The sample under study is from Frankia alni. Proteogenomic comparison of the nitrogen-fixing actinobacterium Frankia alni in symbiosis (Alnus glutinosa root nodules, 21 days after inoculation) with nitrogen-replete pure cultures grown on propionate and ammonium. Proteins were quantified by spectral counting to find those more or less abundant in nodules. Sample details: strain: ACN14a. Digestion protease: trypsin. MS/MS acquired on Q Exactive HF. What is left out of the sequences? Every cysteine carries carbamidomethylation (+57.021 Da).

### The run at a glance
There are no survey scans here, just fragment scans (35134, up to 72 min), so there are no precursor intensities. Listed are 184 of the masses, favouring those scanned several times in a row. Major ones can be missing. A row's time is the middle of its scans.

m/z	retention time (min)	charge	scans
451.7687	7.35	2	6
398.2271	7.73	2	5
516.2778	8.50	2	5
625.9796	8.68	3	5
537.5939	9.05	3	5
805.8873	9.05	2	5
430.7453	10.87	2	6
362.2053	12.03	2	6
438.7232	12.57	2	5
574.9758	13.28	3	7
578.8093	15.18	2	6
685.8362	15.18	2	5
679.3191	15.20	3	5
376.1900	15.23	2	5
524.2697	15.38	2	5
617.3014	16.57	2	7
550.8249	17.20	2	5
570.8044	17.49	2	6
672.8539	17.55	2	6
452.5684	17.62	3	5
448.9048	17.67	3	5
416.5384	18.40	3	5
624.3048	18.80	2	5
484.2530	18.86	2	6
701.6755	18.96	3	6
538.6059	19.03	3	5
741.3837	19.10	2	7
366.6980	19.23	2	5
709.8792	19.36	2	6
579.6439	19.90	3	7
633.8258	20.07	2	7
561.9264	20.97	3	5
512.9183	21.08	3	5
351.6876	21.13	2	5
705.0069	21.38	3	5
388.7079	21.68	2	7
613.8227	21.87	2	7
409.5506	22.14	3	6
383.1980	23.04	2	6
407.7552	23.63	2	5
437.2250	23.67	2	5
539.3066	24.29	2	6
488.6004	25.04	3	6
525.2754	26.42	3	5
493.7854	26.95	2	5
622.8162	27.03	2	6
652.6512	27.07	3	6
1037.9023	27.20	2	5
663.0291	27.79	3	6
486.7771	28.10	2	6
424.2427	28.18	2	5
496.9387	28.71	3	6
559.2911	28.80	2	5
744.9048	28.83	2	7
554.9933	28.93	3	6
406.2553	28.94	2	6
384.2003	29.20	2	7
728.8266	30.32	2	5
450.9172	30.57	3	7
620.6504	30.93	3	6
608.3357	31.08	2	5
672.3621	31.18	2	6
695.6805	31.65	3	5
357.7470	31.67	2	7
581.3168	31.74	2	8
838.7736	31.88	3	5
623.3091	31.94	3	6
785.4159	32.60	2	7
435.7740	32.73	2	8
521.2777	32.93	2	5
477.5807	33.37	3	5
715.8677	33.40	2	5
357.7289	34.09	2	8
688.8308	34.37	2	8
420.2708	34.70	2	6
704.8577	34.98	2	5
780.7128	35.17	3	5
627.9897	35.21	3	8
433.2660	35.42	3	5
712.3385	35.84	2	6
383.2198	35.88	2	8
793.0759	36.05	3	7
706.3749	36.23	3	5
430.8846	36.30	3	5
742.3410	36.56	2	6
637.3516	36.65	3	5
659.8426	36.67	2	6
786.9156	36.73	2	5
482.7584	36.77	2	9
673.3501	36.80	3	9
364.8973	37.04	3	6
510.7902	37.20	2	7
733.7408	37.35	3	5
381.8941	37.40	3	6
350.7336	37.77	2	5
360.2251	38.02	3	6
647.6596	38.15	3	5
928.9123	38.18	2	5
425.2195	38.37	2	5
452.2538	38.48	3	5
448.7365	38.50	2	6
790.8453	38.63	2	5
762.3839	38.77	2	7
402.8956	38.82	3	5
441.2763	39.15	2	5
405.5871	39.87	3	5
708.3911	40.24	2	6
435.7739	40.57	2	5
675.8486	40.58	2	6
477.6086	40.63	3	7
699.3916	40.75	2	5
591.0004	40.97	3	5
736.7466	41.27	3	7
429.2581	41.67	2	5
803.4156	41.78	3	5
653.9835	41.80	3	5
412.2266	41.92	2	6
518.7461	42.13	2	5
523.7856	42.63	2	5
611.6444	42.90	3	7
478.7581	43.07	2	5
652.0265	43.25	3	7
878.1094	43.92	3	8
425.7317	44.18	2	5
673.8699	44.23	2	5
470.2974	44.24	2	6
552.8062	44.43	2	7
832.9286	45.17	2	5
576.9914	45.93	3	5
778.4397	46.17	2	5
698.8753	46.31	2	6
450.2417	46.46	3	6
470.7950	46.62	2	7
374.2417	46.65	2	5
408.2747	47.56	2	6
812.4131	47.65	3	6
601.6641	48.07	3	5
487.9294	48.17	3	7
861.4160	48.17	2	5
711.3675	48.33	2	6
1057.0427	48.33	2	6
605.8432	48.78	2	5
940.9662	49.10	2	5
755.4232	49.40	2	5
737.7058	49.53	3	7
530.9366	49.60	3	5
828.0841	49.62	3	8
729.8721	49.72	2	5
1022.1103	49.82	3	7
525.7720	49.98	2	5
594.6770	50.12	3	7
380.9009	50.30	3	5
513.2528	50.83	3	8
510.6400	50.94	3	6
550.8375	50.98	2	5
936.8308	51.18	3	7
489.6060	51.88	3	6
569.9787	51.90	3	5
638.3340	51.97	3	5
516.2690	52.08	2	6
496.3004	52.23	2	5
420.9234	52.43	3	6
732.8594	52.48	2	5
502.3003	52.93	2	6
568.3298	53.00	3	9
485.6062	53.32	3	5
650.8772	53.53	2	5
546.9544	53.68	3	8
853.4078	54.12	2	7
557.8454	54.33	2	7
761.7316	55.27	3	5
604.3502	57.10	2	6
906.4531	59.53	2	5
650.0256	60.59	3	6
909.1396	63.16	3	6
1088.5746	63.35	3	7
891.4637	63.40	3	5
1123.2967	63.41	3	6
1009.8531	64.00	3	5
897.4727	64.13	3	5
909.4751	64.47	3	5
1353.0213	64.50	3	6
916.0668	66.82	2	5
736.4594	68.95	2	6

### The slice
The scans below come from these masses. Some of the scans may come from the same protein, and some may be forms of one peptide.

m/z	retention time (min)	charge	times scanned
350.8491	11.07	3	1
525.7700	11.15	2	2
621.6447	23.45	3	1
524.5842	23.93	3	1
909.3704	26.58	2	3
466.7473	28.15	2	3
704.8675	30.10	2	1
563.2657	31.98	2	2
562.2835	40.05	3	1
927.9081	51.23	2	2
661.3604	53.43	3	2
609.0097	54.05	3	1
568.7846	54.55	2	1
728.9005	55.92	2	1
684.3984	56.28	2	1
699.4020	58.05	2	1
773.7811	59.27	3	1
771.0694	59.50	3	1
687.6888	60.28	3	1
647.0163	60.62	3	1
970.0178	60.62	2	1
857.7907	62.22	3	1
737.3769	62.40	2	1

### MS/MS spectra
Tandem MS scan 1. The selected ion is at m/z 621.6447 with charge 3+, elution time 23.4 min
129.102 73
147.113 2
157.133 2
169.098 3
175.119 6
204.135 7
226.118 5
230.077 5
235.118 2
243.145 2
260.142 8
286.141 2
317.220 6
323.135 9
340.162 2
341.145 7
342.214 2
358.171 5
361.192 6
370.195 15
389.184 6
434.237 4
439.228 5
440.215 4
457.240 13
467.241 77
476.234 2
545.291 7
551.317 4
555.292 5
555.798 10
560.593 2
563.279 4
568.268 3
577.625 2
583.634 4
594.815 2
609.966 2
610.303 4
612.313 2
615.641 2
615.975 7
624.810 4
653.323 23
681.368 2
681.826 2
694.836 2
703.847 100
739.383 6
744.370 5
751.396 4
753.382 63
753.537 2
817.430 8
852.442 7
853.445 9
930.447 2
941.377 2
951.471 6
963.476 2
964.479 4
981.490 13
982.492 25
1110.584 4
First choice: DNKVTGISDVRDETSAR - 0.99
Protein: DNA gyrase subunit A (gyrA, Q0RUP1)
Matched peaks:
y13++	703.85
y8++	467.24
y14++	753.38
y12++	653.32
b4	457.24
y15++	817.43
parent-NH3+++	615.98
b3-NH3	341.15
y15+++	545.29
y1	175.12
b4-H2O	439.23
y14-H2O++	744.37
b2	230.08
b3	358.17
b4-NH3	440.22
y5	563.28
y11++	624.81
y4	434.24
y10++	568.27
b3-H2O	340.16
parent-H2O+++	615.64
b9	930.45
NKV internal	342.21
y13-H2O++	694.84
NK internal	243.15

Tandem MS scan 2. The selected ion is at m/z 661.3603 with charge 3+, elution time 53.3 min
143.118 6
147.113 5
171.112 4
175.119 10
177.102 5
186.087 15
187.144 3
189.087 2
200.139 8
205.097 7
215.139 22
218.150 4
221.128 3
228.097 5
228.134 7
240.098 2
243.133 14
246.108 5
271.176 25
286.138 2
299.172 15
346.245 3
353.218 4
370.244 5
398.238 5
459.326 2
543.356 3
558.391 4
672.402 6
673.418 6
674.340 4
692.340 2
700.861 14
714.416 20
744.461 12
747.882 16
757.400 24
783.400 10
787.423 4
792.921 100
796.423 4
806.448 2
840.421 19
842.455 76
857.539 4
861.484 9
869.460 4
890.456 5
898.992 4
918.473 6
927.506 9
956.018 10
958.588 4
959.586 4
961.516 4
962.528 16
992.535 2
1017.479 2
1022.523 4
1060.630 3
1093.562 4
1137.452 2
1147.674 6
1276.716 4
First choice: AGGLVAINLRDDDELIAAR - 0.99
Protein: DNA gyrase subunit A (gyrA, Q0RUP1)
Matched peaks:
y14++	792.92
y15++	842.46
a4	271.18
y13++	757.40
EL-CO internal	215.14
b4	299.17
b3	186.09
EL internal	243.13
y12++	700.86
y1	175.12
y18++	956.02
y17++	927.51
IN-CO internal	200.14
IN internal	228.13
GL-CO internal	143.12
y6	672.40
a5	370.24
b5	398.24
y16++	898.99
y7	787.42
GL internal	171.11
y5	543.36
y9	1017.48
y12-NH3++	692.34

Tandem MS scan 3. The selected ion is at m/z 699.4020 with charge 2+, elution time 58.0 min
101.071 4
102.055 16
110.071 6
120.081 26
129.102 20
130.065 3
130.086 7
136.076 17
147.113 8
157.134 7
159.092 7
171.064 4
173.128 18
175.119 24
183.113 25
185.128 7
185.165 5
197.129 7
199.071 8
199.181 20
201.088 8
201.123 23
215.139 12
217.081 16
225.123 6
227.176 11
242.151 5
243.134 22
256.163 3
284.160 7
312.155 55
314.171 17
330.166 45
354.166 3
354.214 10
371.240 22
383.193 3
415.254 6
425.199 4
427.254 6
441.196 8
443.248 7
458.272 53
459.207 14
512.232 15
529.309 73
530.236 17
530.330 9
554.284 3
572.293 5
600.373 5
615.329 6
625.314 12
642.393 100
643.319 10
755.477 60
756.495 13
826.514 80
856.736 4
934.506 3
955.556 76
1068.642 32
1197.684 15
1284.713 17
First choice: ISELEAILASPVR - 0.99
Protein: DNA gyrase subunit A (gyrA, Q0RUP1)
Matched peaks:
y6	642.39
y8	826.51
y9	955.56
y5	529.31
y7	755.48
b3-H2O	312.16
y4	458.27
b3	330.17
y10	1068.64
b2-H2O	183.11
y1	175.12
b2	201.12
EL internal	243.13
y3	371.24
IL-CO internal	199.18
a2	173.13
LEA internal	314.17
y12	1284.71
imm. E	102.06
SE internal	217.08
y11	1197.68
SELE internal	459.21
EL-CO internal	215.14
b6-H2O	625.31
IL internal	227.18
y3-NH3	354.21
SE-H2O internal	199.07
EA internal	201.09
AI-CO internal	157.13
PV internal	197.13
AI internal	185.13
b4	443.25
SPV internal	284.16
EL-H2O internal	225.12
a4	415.25
LEAI internal	427.25
b5	572.29
b5-H2O	554.28

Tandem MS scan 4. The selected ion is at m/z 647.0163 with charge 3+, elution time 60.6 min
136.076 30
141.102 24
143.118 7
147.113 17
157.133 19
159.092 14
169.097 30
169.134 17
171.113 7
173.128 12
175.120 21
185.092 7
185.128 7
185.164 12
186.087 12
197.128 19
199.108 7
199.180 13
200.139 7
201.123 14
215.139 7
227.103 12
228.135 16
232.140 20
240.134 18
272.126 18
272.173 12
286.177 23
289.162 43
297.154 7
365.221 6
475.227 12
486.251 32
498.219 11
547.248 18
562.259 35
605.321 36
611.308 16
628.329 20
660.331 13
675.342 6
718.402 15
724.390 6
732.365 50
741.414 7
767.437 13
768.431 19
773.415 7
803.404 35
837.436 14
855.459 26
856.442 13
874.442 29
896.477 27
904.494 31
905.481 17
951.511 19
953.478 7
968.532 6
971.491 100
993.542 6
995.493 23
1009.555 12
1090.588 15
First choice: QGLTDILNLPAAGLSADNR - 0.99
Protein: NAD(P)(+) transhydrogenase (Si-specific) (sthA, Q0RCP8)
Matched peaks:
y10	971.49
y7	732.37
y2	289.16
y8	803.40
y5	562.26
y10++	486.25
PA internal	169.10
y9	874.44
b8	855.46
PA-CO internal	141.10
y1	175.12
b6	628.33
LT-H2O internal	197.13
b9-NH3	951.51
PAA internal	240.13
b6-NH3	611.31
LN internal	228.14
b8-H2O	837.44
LS internal	201.12
y9-H2O	856.44
y4	475.23
b2	186.09
LS-CO internal	173.13
b5-NH3	498.22
GL-CO internal	143.12
GL internal	171.11
LT internal	215.14
y10-H2O	953.48
LN-CO internal	200.14
b7	741.41
PAAG internal	297.15
b7-NH3	724.39
y6	675.34
b9	968.53

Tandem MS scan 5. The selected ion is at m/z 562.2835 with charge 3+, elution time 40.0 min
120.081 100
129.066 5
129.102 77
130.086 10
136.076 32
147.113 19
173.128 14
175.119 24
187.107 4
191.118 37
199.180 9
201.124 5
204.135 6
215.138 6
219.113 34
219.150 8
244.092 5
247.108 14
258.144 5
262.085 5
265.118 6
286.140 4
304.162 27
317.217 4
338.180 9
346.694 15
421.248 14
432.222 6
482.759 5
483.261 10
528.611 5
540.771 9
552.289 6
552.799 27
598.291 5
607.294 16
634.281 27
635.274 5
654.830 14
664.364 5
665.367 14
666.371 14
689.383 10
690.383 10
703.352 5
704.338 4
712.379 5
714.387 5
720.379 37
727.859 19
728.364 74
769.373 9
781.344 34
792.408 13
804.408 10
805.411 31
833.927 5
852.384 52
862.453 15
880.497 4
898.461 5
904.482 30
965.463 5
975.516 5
First choice: GQHVANILAFSQDER - 0.90
Protein: DNA gyrase subunit A (gyrA, Q0RUP1)
Matched peaks:
imm. F	120.08
y7	852.38
b7	720.38
y6	781.34
y14-H2O++	805.41
b9	904.48
y5	634.28
y2	304.16
y1	175.12
b6	607.29
y4-H2O++	265.12
y8	965.46
b7-NH3	703.35

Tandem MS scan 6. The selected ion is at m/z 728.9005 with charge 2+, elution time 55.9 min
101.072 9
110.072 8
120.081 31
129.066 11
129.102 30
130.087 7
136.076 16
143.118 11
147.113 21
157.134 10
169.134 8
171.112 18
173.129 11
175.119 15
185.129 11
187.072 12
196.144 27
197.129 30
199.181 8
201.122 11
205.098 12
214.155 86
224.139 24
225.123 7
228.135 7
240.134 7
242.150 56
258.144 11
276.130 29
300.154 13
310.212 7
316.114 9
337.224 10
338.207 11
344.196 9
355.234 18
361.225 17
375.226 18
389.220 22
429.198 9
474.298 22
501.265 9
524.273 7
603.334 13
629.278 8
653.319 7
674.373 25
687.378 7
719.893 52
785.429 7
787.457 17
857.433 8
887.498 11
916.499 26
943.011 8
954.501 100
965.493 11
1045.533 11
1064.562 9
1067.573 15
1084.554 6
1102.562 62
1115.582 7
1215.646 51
First choice: QIIGEELAEVVEK - 0.99
Protein: DNA gyrase subunit A (gyrA, Q0RUP1)
Matched peaks:
a2	214.16
y10	1102.56
b2	242.15
parent-H2O++	719.89
y11	1215.65
y1-H2O	129.10
y8	916.50
y6	674.37
b2-H2O	224.14
y1	147.11
y3	375.23
IG internal	171.11
b3	355.23
y7	787.46
y5	603.33
IGE internal	300.15
GE internal	187.07
y2-H2O	258.14
IG-CO internal	143.12
LA internal	185.13
b3-NH3	338.21
b9-H2O	965.49
y9	1045.53
b3-H2O	337.22
LA-CO internal	157.13
IGEE internal	429.20
b10-H2O	1064.56
GEE internal	316.11
a1	101.07
y1-NH3	130.09
b5-NH3	524.27
b2-NH3	225.12
b6-NH3	653.32
y10-H2O	1084.55

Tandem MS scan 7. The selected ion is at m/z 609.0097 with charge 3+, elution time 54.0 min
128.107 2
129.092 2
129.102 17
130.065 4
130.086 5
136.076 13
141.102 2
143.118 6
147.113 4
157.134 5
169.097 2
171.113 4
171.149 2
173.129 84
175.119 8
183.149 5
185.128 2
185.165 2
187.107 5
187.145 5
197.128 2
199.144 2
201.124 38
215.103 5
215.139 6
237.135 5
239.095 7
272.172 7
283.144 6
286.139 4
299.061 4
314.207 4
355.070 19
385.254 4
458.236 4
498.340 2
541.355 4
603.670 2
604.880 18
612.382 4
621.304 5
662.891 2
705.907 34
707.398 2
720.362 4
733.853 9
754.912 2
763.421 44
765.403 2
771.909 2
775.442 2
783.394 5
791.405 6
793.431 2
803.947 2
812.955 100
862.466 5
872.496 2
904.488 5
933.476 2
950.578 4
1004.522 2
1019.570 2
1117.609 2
First choice: TVVDSDQILALERLPR - 0.98
Protein: NAD(P)(+) transhydrogenase (Si-specific) (sthA, Q0RCP8)
Matched peaks:
y14++	812.96
a2	173.13
y13++	763.42
b2	201.12
y12++	705.91
y10++	604.88
y1	175.12
y2	272.17
LA-CO internal	157.13
VD-CO internal	187.11
VD internal	215.10
y8-NH3	950.58
y3	385.25
y4	541.36
LA internal	185.13
y14-H2O++	803.95
VV-CO internal	171.15
VV internal	199.14
y13-NH3++	754.91

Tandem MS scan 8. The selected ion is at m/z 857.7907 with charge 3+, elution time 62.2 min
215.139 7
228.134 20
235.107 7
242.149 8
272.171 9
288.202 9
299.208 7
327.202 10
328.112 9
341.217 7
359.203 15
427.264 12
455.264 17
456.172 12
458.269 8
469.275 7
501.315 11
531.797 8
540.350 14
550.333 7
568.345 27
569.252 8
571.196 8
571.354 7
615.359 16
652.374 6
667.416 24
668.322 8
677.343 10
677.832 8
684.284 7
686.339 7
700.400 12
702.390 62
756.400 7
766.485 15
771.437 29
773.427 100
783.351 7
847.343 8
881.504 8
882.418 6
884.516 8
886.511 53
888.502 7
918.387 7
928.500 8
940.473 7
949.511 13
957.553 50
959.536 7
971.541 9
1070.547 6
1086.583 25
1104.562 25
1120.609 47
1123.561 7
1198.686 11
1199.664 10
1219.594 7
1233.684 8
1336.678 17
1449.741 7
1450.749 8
First choice: GGLVGALVVDPDDQLYAIASNGGVLR at M+2 - 0.95
Protein: DNA gyrase subunit A (gyrA, Q0RUP1)
Matched peaks:
y8	773.43
y7	702.39
y9	886.51
y10	957.55
y11	1120.61
b7	568.35
b8	667.42
b3	228.13
b14	1336.68
b6	455.26
y6	615.36
b9	766.49
a7	540.35
PDDQ internal	456.17
y4-NH3	427.26
y5	501.32
b4	327.20
DPD internal	328.11
y2	288.20
y12	1233.68
b15 iso1	1450.75
QL internal	242.15
b10	881.50
y8-NH3	756.40
LVGA internal	341.22
a4	299.21
YA internal	235.11
b7-H2O	550.33
b15	1449.74

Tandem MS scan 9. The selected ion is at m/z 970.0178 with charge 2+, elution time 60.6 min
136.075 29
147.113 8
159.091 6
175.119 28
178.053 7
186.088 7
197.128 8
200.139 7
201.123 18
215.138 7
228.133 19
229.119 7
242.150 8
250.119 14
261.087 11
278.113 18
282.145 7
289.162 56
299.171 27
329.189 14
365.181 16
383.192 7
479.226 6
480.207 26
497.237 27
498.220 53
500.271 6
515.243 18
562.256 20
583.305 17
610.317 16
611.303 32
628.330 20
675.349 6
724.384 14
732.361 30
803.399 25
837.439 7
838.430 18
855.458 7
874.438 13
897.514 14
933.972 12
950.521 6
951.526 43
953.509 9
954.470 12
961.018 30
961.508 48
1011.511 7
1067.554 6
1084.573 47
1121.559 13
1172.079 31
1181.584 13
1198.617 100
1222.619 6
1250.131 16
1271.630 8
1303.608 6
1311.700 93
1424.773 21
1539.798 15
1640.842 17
The same neutral mass as scan 4, in a different charge state and at about the same time. Shared peaks include scan 4's b8, y1, y2, y5, y6, y7, y8 and y9.
First choice: QGLTDILNLPAAGLSADNR - 0.99
Protein: NAD(P)(+) transhydrogenase (Si-specific) (sthA, Q0RCP8)
Matched peaks:
y12	1198.62
y13	1311.70
y2	289.16
b5-NH3	498.22
parent-NH3++	961.51
y11	1084.57
b9-NH3	951.53
b6-NH3	611.30
parent-H2O++	961.02
y7	732.36
y1	175.12
b5-H2O	497.24
b3	299.17
y8	803.40
y14	1424.77
y5	562.26
b6	628.33
LN internal	228.13
b5	515.24
b8-NH3	838.43
LS internal	201.12
y16	1640.84
b6-H2O	610.32
y15	1539.80
b7-NH3	724.38
y9	874.44
y12-NH3	1181.58
y10-NH3	954.47
AGL internal	242.15
LT-H2O internal	197.13
b4-NH3	383.19
DI internal	229.12
LN-CO internal	200.14
b8-H2O	837.44
LT internal	215.14
b8	855.46
b2	186.09
b3-NH3	282.15
y11-NH3	1067.55
b9-H2O	950.52
y6	675.35

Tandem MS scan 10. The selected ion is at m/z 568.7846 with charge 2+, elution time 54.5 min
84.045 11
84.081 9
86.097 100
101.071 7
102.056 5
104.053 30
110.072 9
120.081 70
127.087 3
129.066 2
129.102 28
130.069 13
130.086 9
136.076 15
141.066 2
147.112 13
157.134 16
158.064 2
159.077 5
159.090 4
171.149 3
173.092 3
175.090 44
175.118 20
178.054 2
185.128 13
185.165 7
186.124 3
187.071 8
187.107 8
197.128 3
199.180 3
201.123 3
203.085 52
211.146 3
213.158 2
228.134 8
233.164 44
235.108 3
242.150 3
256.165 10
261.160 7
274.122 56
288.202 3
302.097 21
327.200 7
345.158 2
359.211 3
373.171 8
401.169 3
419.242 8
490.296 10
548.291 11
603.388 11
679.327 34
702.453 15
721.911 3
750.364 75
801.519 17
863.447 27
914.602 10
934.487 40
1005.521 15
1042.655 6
First choice: MAALAMEMLR - 0.99
Protein: DNA gyrase subunit A (gyrA, Q0RUP1)
Matched peaks:
imm. L/I	86.10
y6	750.36
b3	274.12
b2	203.09
a2	175.09
y8	934.49
y5	679.33
imm. M	104.05
y7	863.45
y1	175.12
AL-CO internal	157.13
y9	1005.52
AL internal	185.13
imm. E-H2O	84.05
y4	548.29
AAL internal	256.17
y3	419.24
AALA internal	327.20
imm. E	102.06
y2	288.20

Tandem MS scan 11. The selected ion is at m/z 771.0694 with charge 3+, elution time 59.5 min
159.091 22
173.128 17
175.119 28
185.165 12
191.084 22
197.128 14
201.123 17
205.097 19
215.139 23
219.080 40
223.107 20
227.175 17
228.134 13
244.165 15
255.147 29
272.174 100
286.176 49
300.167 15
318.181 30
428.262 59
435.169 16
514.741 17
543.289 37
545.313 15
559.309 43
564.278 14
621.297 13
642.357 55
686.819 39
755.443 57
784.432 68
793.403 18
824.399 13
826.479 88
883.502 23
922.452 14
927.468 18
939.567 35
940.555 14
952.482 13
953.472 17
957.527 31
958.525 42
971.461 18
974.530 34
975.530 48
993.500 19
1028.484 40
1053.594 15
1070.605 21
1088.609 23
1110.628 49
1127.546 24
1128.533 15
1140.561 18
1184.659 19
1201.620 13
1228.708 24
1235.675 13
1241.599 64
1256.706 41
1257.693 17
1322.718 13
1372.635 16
First choice: HTQLQDTFGVNMLAIVDGVPR - 0.99
Protein: DNA gyrase subunit A (gyrA, Q0RUP1)
Matched peaks:
y2	272.17
y8	826.48
b11	1241.60
y4	428.26
y7	755.44
y6	642.36
b9	1028.48
b12++	686.82
y5	543.29
y9	939.57
y2-NH3	255.15
y1	175.12
b10	1127.55
y10	1070.61
y11	1184.66
FG internal	205.10
b8	971.46
b9++	514.74
b12	1372.64
y10-NH3	1053.59
VP internal	197.13
b10++	564.28
y13-H2O	1322.72
b11++	621.30
b7	824.40

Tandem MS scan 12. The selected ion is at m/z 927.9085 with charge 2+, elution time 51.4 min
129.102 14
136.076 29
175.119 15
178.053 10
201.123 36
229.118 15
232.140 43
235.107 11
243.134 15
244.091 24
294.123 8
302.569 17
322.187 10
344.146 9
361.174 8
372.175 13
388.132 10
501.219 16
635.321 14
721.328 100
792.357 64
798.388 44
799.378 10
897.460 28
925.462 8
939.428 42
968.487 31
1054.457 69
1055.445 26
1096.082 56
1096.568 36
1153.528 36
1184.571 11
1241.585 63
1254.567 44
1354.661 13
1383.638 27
First choice: DIDQETVDFAPNYDGR - 0.99
Protein: DNA gyrase subunit A (gyrA, Q0RUP1)
Matched peaks:
y6	721.33
y9	1054.46
y7	792.36
y11	1254.57
y2	232.14
y8	939.43
y10	1153.53
a2	201.12
imm. Y	136.08
DQ internal	244.09
y1	175.12
b2	229.12
b3	344.15

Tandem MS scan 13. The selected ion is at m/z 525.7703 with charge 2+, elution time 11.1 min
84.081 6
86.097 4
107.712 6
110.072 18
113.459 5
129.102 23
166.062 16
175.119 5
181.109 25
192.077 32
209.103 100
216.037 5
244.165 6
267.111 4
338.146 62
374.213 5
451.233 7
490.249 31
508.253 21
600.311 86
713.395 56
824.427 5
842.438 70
First choice: AHELPEQAR - 0.99
Protein: DNA gyrase subunit A (gyrA, Q0RUP1)
Matched peaks:
b2	209.10
y5	600.31
y7	842.44
b3	338.15
y6	713.40
y8++	490.25
a2	181.11
imm. H	110.07
b4	451.23
y1	175.12
y7-H2O	824.43
y3	374.21
imm. L/I	86.10
HE internal	267.11

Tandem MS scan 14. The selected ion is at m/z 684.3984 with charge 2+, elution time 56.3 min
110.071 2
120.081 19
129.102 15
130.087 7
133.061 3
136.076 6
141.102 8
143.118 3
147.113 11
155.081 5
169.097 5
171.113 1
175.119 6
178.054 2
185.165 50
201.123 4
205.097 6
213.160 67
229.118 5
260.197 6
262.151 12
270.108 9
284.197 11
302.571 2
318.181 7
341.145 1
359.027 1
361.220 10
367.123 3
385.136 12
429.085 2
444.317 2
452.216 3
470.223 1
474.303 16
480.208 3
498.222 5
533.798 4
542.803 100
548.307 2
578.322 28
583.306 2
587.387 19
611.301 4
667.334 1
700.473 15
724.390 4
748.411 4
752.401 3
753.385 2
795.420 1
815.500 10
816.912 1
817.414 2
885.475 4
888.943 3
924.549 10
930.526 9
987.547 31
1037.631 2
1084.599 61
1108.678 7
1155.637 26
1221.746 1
First choice: LVAPGDDLLLVSR - 0.99
Protein: DNA gyrase subunit A (gyrA, Q0RUP1)
Matched peaks:
y10++	542.80
b2	213.16
y10	1084.60
a2	185.17
y9	987.55
y11++	578.32
y11	1155.64
y5	587.39
y4	474.30
y6	700.47
PGDD internal	385.14
y2	262.15
b3	284.20
y3	361.22
y7	815.50
y8	930.53
PGD internal	270.11
AP-CO internal	141.10
y1	175.12
PG internal	155.08
PGDDL internal	498.22
AP internal	169.10
DL internal	229.12
PGDDLL internal	611.30
DL-CO internal	201.12
y10-H2O++	533.80
VA-CO internal	143.12
APGD internal	341.15
VA internal	171.11

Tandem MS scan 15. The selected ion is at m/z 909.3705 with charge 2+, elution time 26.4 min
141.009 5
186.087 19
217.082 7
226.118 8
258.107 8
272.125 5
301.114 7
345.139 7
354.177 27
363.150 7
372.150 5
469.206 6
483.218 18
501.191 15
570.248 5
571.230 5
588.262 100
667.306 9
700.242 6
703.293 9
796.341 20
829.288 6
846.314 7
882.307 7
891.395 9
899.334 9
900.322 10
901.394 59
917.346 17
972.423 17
First choice: NADAEDTEAPTDPGAQES - 0.99
Protein: DNA gyrase subunit A (gyrA, Q0RUP1)
Matched peaks:
y6	588.26
y9	901.39
PGAQ internal	354.18
b2	186.09
PGAQE internal	483.22
y10	972.42
b9	917.35
b5	501.19
b9-NH3	900.32
y7	703.29
b9-H2O	899.33
PGA internal	226.12
QE internal	258.11
y2-H2O	217.08
y3	363.15
b3	301.11
y3-H2O	345.14
b8	846.31
b8-NH3	829.29
b7-NH3	700.24
b4	372.15
y6-H2O	570.25
y6-NH3	571.23

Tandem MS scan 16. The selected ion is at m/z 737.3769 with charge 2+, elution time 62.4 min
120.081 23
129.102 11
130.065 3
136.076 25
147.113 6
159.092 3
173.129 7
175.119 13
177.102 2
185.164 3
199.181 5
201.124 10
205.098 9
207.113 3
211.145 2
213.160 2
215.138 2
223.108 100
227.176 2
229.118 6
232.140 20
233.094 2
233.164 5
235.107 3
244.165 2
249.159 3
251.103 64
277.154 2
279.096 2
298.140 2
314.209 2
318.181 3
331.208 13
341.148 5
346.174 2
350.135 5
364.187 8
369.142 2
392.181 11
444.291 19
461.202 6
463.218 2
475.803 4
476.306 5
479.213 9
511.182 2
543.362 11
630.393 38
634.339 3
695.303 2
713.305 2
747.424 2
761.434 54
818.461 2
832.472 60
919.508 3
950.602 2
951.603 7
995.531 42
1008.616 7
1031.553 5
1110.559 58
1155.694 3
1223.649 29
First choice: SYLDYAMSVIVGR - 0.99
Protein: DNA gyrase subunit A (gyrA, Q0RUP1)
Matched peaks:
a2	223.11
b2	251.10
y8	832.47
y10	1110.56
y7	761.43
y9	995.53
y6	630.39
y11	1223.65
imm. Y	136.08
y2	232.14
y4	444.29
y3	331.21
y1	175.12
YLD internal	392.18
y5	543.36
LD-CO internal	201.12
b4	479.21
b3	364.19
b4-H2O	461.20
LD internal	229.12
DYA internal	350.14
YL-CO internal	249.16
YA internal	235.11
VI-CO internal	185.16
YA-CO internal	207.11
DY internal	279.10
b2-H2O	233.09
VI internal	213.16
b3-H2O	346.17
LDYA internal	463.22
b6-H2O	695.30
YL internal	277.15

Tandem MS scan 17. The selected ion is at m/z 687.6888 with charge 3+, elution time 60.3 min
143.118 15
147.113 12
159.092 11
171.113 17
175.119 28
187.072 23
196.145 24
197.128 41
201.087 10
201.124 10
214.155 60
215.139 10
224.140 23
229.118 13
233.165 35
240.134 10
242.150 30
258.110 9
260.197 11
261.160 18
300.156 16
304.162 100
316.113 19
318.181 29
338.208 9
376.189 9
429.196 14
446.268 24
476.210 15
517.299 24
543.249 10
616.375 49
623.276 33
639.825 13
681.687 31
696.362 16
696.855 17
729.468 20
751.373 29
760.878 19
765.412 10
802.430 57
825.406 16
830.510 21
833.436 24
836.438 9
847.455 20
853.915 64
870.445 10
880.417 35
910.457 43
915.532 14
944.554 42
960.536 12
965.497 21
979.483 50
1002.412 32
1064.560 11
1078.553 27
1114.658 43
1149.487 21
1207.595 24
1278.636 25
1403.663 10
Against scan 6, this peptide measures about 604.26 Da heavier. The peaks in common include scan 6's b2. Shifted by that mass: scan 6's y1 to 751.37 (y6 here), y3 to 979.48 (y8 here), y5 to 1207.60 (y10 here), y6 to 1278.64 (y11 here).
First choice: QIIGEELAEVVEKFGDER - 0.99
Protein: DNA gyrase subunit A (gyrA, Q0RUP1)
Matched peaks:
y2	304.16
y15++	853.92
a2	214.16
y8	979.48
y16++	910.46
y7	880.42
y5	623.28
parent-H2O+++	681.69
b2	242.15
y6	751.37
y1	175.12
y9	1078.55
y11	1278.64
y10	1207.60
GE internal	187.07
b2-H2O	224.14
b9-H2O	965.50
y13++	760.88
GEE internal	316.11
IG internal	171.11
y12++	696.36
y14++	825.41
IGE internal	300.16
IG-CO internal	143.12
y4	476.21
IGEE internal	429.20
EV internal	229.12
y11++	639.83
b10-H2O	1064.56
AE internal	201.09
b7-H2O	765.41
EV-CO internal	201.12
b16-H2O++	870.45
b3-NH3	338.21
y6++	376.19

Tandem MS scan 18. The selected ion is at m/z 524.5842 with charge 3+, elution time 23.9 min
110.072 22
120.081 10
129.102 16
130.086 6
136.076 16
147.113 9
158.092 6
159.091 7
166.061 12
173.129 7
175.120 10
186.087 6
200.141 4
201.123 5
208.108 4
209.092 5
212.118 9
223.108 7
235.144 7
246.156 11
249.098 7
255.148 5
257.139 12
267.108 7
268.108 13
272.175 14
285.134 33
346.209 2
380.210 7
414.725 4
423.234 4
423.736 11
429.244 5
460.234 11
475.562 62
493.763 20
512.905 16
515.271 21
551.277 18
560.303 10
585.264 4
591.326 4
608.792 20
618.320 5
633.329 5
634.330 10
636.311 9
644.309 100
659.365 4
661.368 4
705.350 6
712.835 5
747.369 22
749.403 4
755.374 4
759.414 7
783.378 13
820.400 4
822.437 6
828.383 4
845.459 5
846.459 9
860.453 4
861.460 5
First choice: FHADDEQLRPMGR - 0.99
Protein: DNA gyrase subunit A (gyrA, Q0RUP1)
Matched peaks:
y11++	644.31
y12+++	475.56
b2	285.13
imm. H	110.07
y10++	608.79
y8++	493.76
y9++	551.28
a2	257.14
y4	460.23
y1	175.12
imm. F	120.08
y1-NH3	158.09
y7++	429.24
y12++	712.84

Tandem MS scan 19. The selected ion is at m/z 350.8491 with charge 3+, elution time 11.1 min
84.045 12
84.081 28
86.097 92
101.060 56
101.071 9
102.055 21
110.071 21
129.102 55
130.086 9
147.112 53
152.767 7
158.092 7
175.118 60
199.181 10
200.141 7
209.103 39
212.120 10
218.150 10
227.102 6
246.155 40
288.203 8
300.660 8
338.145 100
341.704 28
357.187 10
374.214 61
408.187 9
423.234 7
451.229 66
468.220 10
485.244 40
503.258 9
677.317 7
Same neutral mass as scan 13, in a different charge state and at about the same time. Shared peaks include scan 13's b2, b3, b4, y1 and y3.
First choice: AHELPEQAR - 0.99
Protein: DNA gyrase subunit A (gyrA, Q0RUP1)
Matched peaks:
b3	338.15
imm. L/I	86.10
b4	451.23
y3	374.21
y1	175.12
y2	246.16
y4-H2O	485.24
b2	209.10
imm. E	102.06
imm. H	110.07
imm. E-H2O	84.05
y3-NH3	357.19
y4	503.26
imm. Q	101.07
y5++	300.66
y1-NH3	158.09
b6	677.32
a4	423.23
PE internal	227.10

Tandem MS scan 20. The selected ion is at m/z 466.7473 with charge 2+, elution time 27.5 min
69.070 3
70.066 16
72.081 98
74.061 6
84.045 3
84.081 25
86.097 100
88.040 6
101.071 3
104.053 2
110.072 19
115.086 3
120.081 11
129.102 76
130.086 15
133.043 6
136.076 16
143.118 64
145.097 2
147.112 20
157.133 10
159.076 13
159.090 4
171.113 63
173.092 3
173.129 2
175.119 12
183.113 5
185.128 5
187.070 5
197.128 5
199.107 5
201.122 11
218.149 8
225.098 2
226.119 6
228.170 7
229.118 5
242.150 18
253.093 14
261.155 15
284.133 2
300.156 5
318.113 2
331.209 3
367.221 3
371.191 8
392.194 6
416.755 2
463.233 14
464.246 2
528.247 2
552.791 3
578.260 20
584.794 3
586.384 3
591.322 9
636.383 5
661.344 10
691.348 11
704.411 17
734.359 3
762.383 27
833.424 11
First choice: VAALDAMNK - 0.99
Protein: NAD(P)(+) transhydrogenase (Si-specific) (sthA, Q0RCP8)
Matched peaks:
imm. L/I	86.10
imm. V	72.08
y1-H2O	129.10
a2	143.12
b2	171.11
y7	762.38
imm. K-NH3	84.08
y1	147.11
y5	578.26
b3	242.15
y2	261.16
y1-NH3	130.09
y4	463.23
DA-CO internal	159.08
y8	833.42
y6	691.35
LD-CO internal	201.12
AL-CO internal	157.13
AALD internal	371.19
y3	392.19
imm. D	88.04
LD internal	229.12
ALD internal	300.16
DA internal	187.07
AL internal	185.13
imm. M	104.05
DAM internal	318.11

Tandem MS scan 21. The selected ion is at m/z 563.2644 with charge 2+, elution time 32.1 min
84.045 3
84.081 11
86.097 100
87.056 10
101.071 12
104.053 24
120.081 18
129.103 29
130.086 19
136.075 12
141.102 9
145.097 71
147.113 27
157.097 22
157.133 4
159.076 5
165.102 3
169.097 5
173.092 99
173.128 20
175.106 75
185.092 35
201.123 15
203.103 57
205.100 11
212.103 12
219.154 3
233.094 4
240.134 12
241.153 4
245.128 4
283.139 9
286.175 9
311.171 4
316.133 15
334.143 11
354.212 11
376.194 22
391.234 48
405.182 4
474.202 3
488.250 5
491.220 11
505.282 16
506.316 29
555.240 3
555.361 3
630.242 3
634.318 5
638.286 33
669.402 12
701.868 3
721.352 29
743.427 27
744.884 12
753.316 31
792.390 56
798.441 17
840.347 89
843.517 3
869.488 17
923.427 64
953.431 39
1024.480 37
First choice: TALSDFDSNR - 0.99
Protein: DNA gyrase subunit A (gyrA, Q0RUP1)
Matched peaks:
imm. L/I	86.10
b2	173.09
y7	840.35
a2	145.10
y8	953.43
y5	638.29
y6	753.32
y3	376.19
imm. F	120.08
y4	491.22
imm. N	87.06
b3	286.18

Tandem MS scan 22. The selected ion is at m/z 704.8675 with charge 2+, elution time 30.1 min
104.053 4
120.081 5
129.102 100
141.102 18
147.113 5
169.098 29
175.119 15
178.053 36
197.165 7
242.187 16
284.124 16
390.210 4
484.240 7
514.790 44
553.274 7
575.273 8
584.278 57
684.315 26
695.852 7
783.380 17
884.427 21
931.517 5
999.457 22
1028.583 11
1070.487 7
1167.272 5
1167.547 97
First choice: KLPADTVMYSAGR - 0.99
Protein: NAD(P)(+) transhydrogenase (Si-specific) (sthA, Q0RCP8)
Matched peaks:
y11	1167.55
y11++	584.28
PA internal	169.10
y6	684.32
y9	999.46
y8	884.43
PA-CO internal	141.10
y7	783.38
b2	242.19
PAD internal	284.12
y1	175.12
y11-H2O++	575.27
y10	1070.49
PADTV internal	484.24
y5	553.27
y4	390.21
imm. M	104.05

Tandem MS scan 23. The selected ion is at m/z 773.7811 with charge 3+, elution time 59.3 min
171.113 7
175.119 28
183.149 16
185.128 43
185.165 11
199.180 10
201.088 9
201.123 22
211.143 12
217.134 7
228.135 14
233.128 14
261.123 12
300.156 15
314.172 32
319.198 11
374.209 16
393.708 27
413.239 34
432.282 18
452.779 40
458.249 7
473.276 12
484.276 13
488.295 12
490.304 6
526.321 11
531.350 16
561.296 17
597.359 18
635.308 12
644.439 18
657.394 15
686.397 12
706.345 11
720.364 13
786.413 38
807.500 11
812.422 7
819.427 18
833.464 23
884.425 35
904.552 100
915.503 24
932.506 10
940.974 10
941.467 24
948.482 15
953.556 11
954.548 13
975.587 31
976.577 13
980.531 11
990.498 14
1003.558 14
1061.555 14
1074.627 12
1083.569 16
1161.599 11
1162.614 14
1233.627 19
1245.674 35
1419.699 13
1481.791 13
First choice: IAEVIALKDYEVAPYLVLATK - 0.99
Protein: DNA gyrase subunit A (gyrA, Q0RUP1)
Matched peaks:
y8	904.55
b2	185.13
y8++	452.78
b11	1245.67
b4	413.24
b3	314.17
y9	975.59
y6	644.44
b6	597.36
y4	432.28
PYL internal	374.21
y5	531.35
AEV internal	300.16
PYLVLA internal	657.39
y13	1481.79
PYLV internal	473.28
y9++	488.30
y3	319.20
y7	807.50
b5	526.32
b9	953.56

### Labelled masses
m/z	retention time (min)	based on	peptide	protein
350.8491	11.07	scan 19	AHELPEQAR	gyrA
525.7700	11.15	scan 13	AHELPEQAR	gyrA
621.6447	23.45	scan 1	DNKVTGISDVRDETSAR	gyrA
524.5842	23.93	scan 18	FHADDEQLRPMGR	gyrA
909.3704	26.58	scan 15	NADAEDTEAPTDPGAQES	gyrA
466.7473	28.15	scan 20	VAALDAMNK	sthA
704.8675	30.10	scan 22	KLPADTVMYSAGR	sthA
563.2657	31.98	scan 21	TALSDFDSNR	gyrA
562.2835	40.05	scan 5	GQHVANILAFSQDER	gyrA
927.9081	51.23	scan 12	DIDQETVDFAPNYDGR	gyrA
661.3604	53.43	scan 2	AGGLVAINLRDDDELIAAR	gyrA
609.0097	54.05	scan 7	TVVDSDQILALERLPR	sthA
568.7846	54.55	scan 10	MAALAMEMLR	gyrA
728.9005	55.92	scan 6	QIIGEELAEVVEK	gyrA
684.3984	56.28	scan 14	LVAPGDDLLLVSR	gyrA
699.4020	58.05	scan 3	ISELEAILASPVR	gyrA
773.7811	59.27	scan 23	IAEVIALKDYEVAPYLVLATK	gyrA
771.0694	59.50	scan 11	HTQLQDTFGVNMLAIVDGVPR	gyrA
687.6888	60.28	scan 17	QIIGEELAEVVEKFGDER	gyrA
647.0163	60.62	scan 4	QGLTDILNLPAAGLSADNR	sthA
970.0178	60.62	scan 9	QGLTDILNLPAAGLSADNR	sthA
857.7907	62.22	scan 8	GGLVGALVVDPDDQLYAIASNGGVLR at M+2	gyrA
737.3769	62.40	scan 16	SYLDYAMSVIVGR	gyrA

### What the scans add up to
- Scans 1, 2, 3, 5, 6, 8, 10, 11, 12, 13, 14, 15, 16, 17, 18, 19, 21 and 23: 17 peptides of DNA gyrase subunit A (gyrA, Q0RUP1). These scans cover residues 25-37, 132-157, 290-306, 331-351, 459-471, 474-491, 578-586, 590-625, 632-673, 680-692, 759-784 and 817-834 of its 834 residues.
- Scans 4, 7, 9, 20 and 22: 4 peptides of NAD(P)(+) transhydrogenase (Si-specific) (sthA, Q0RCP8). These scans cover residues 205-220, 302-333 and 496-504 of its 513 residues.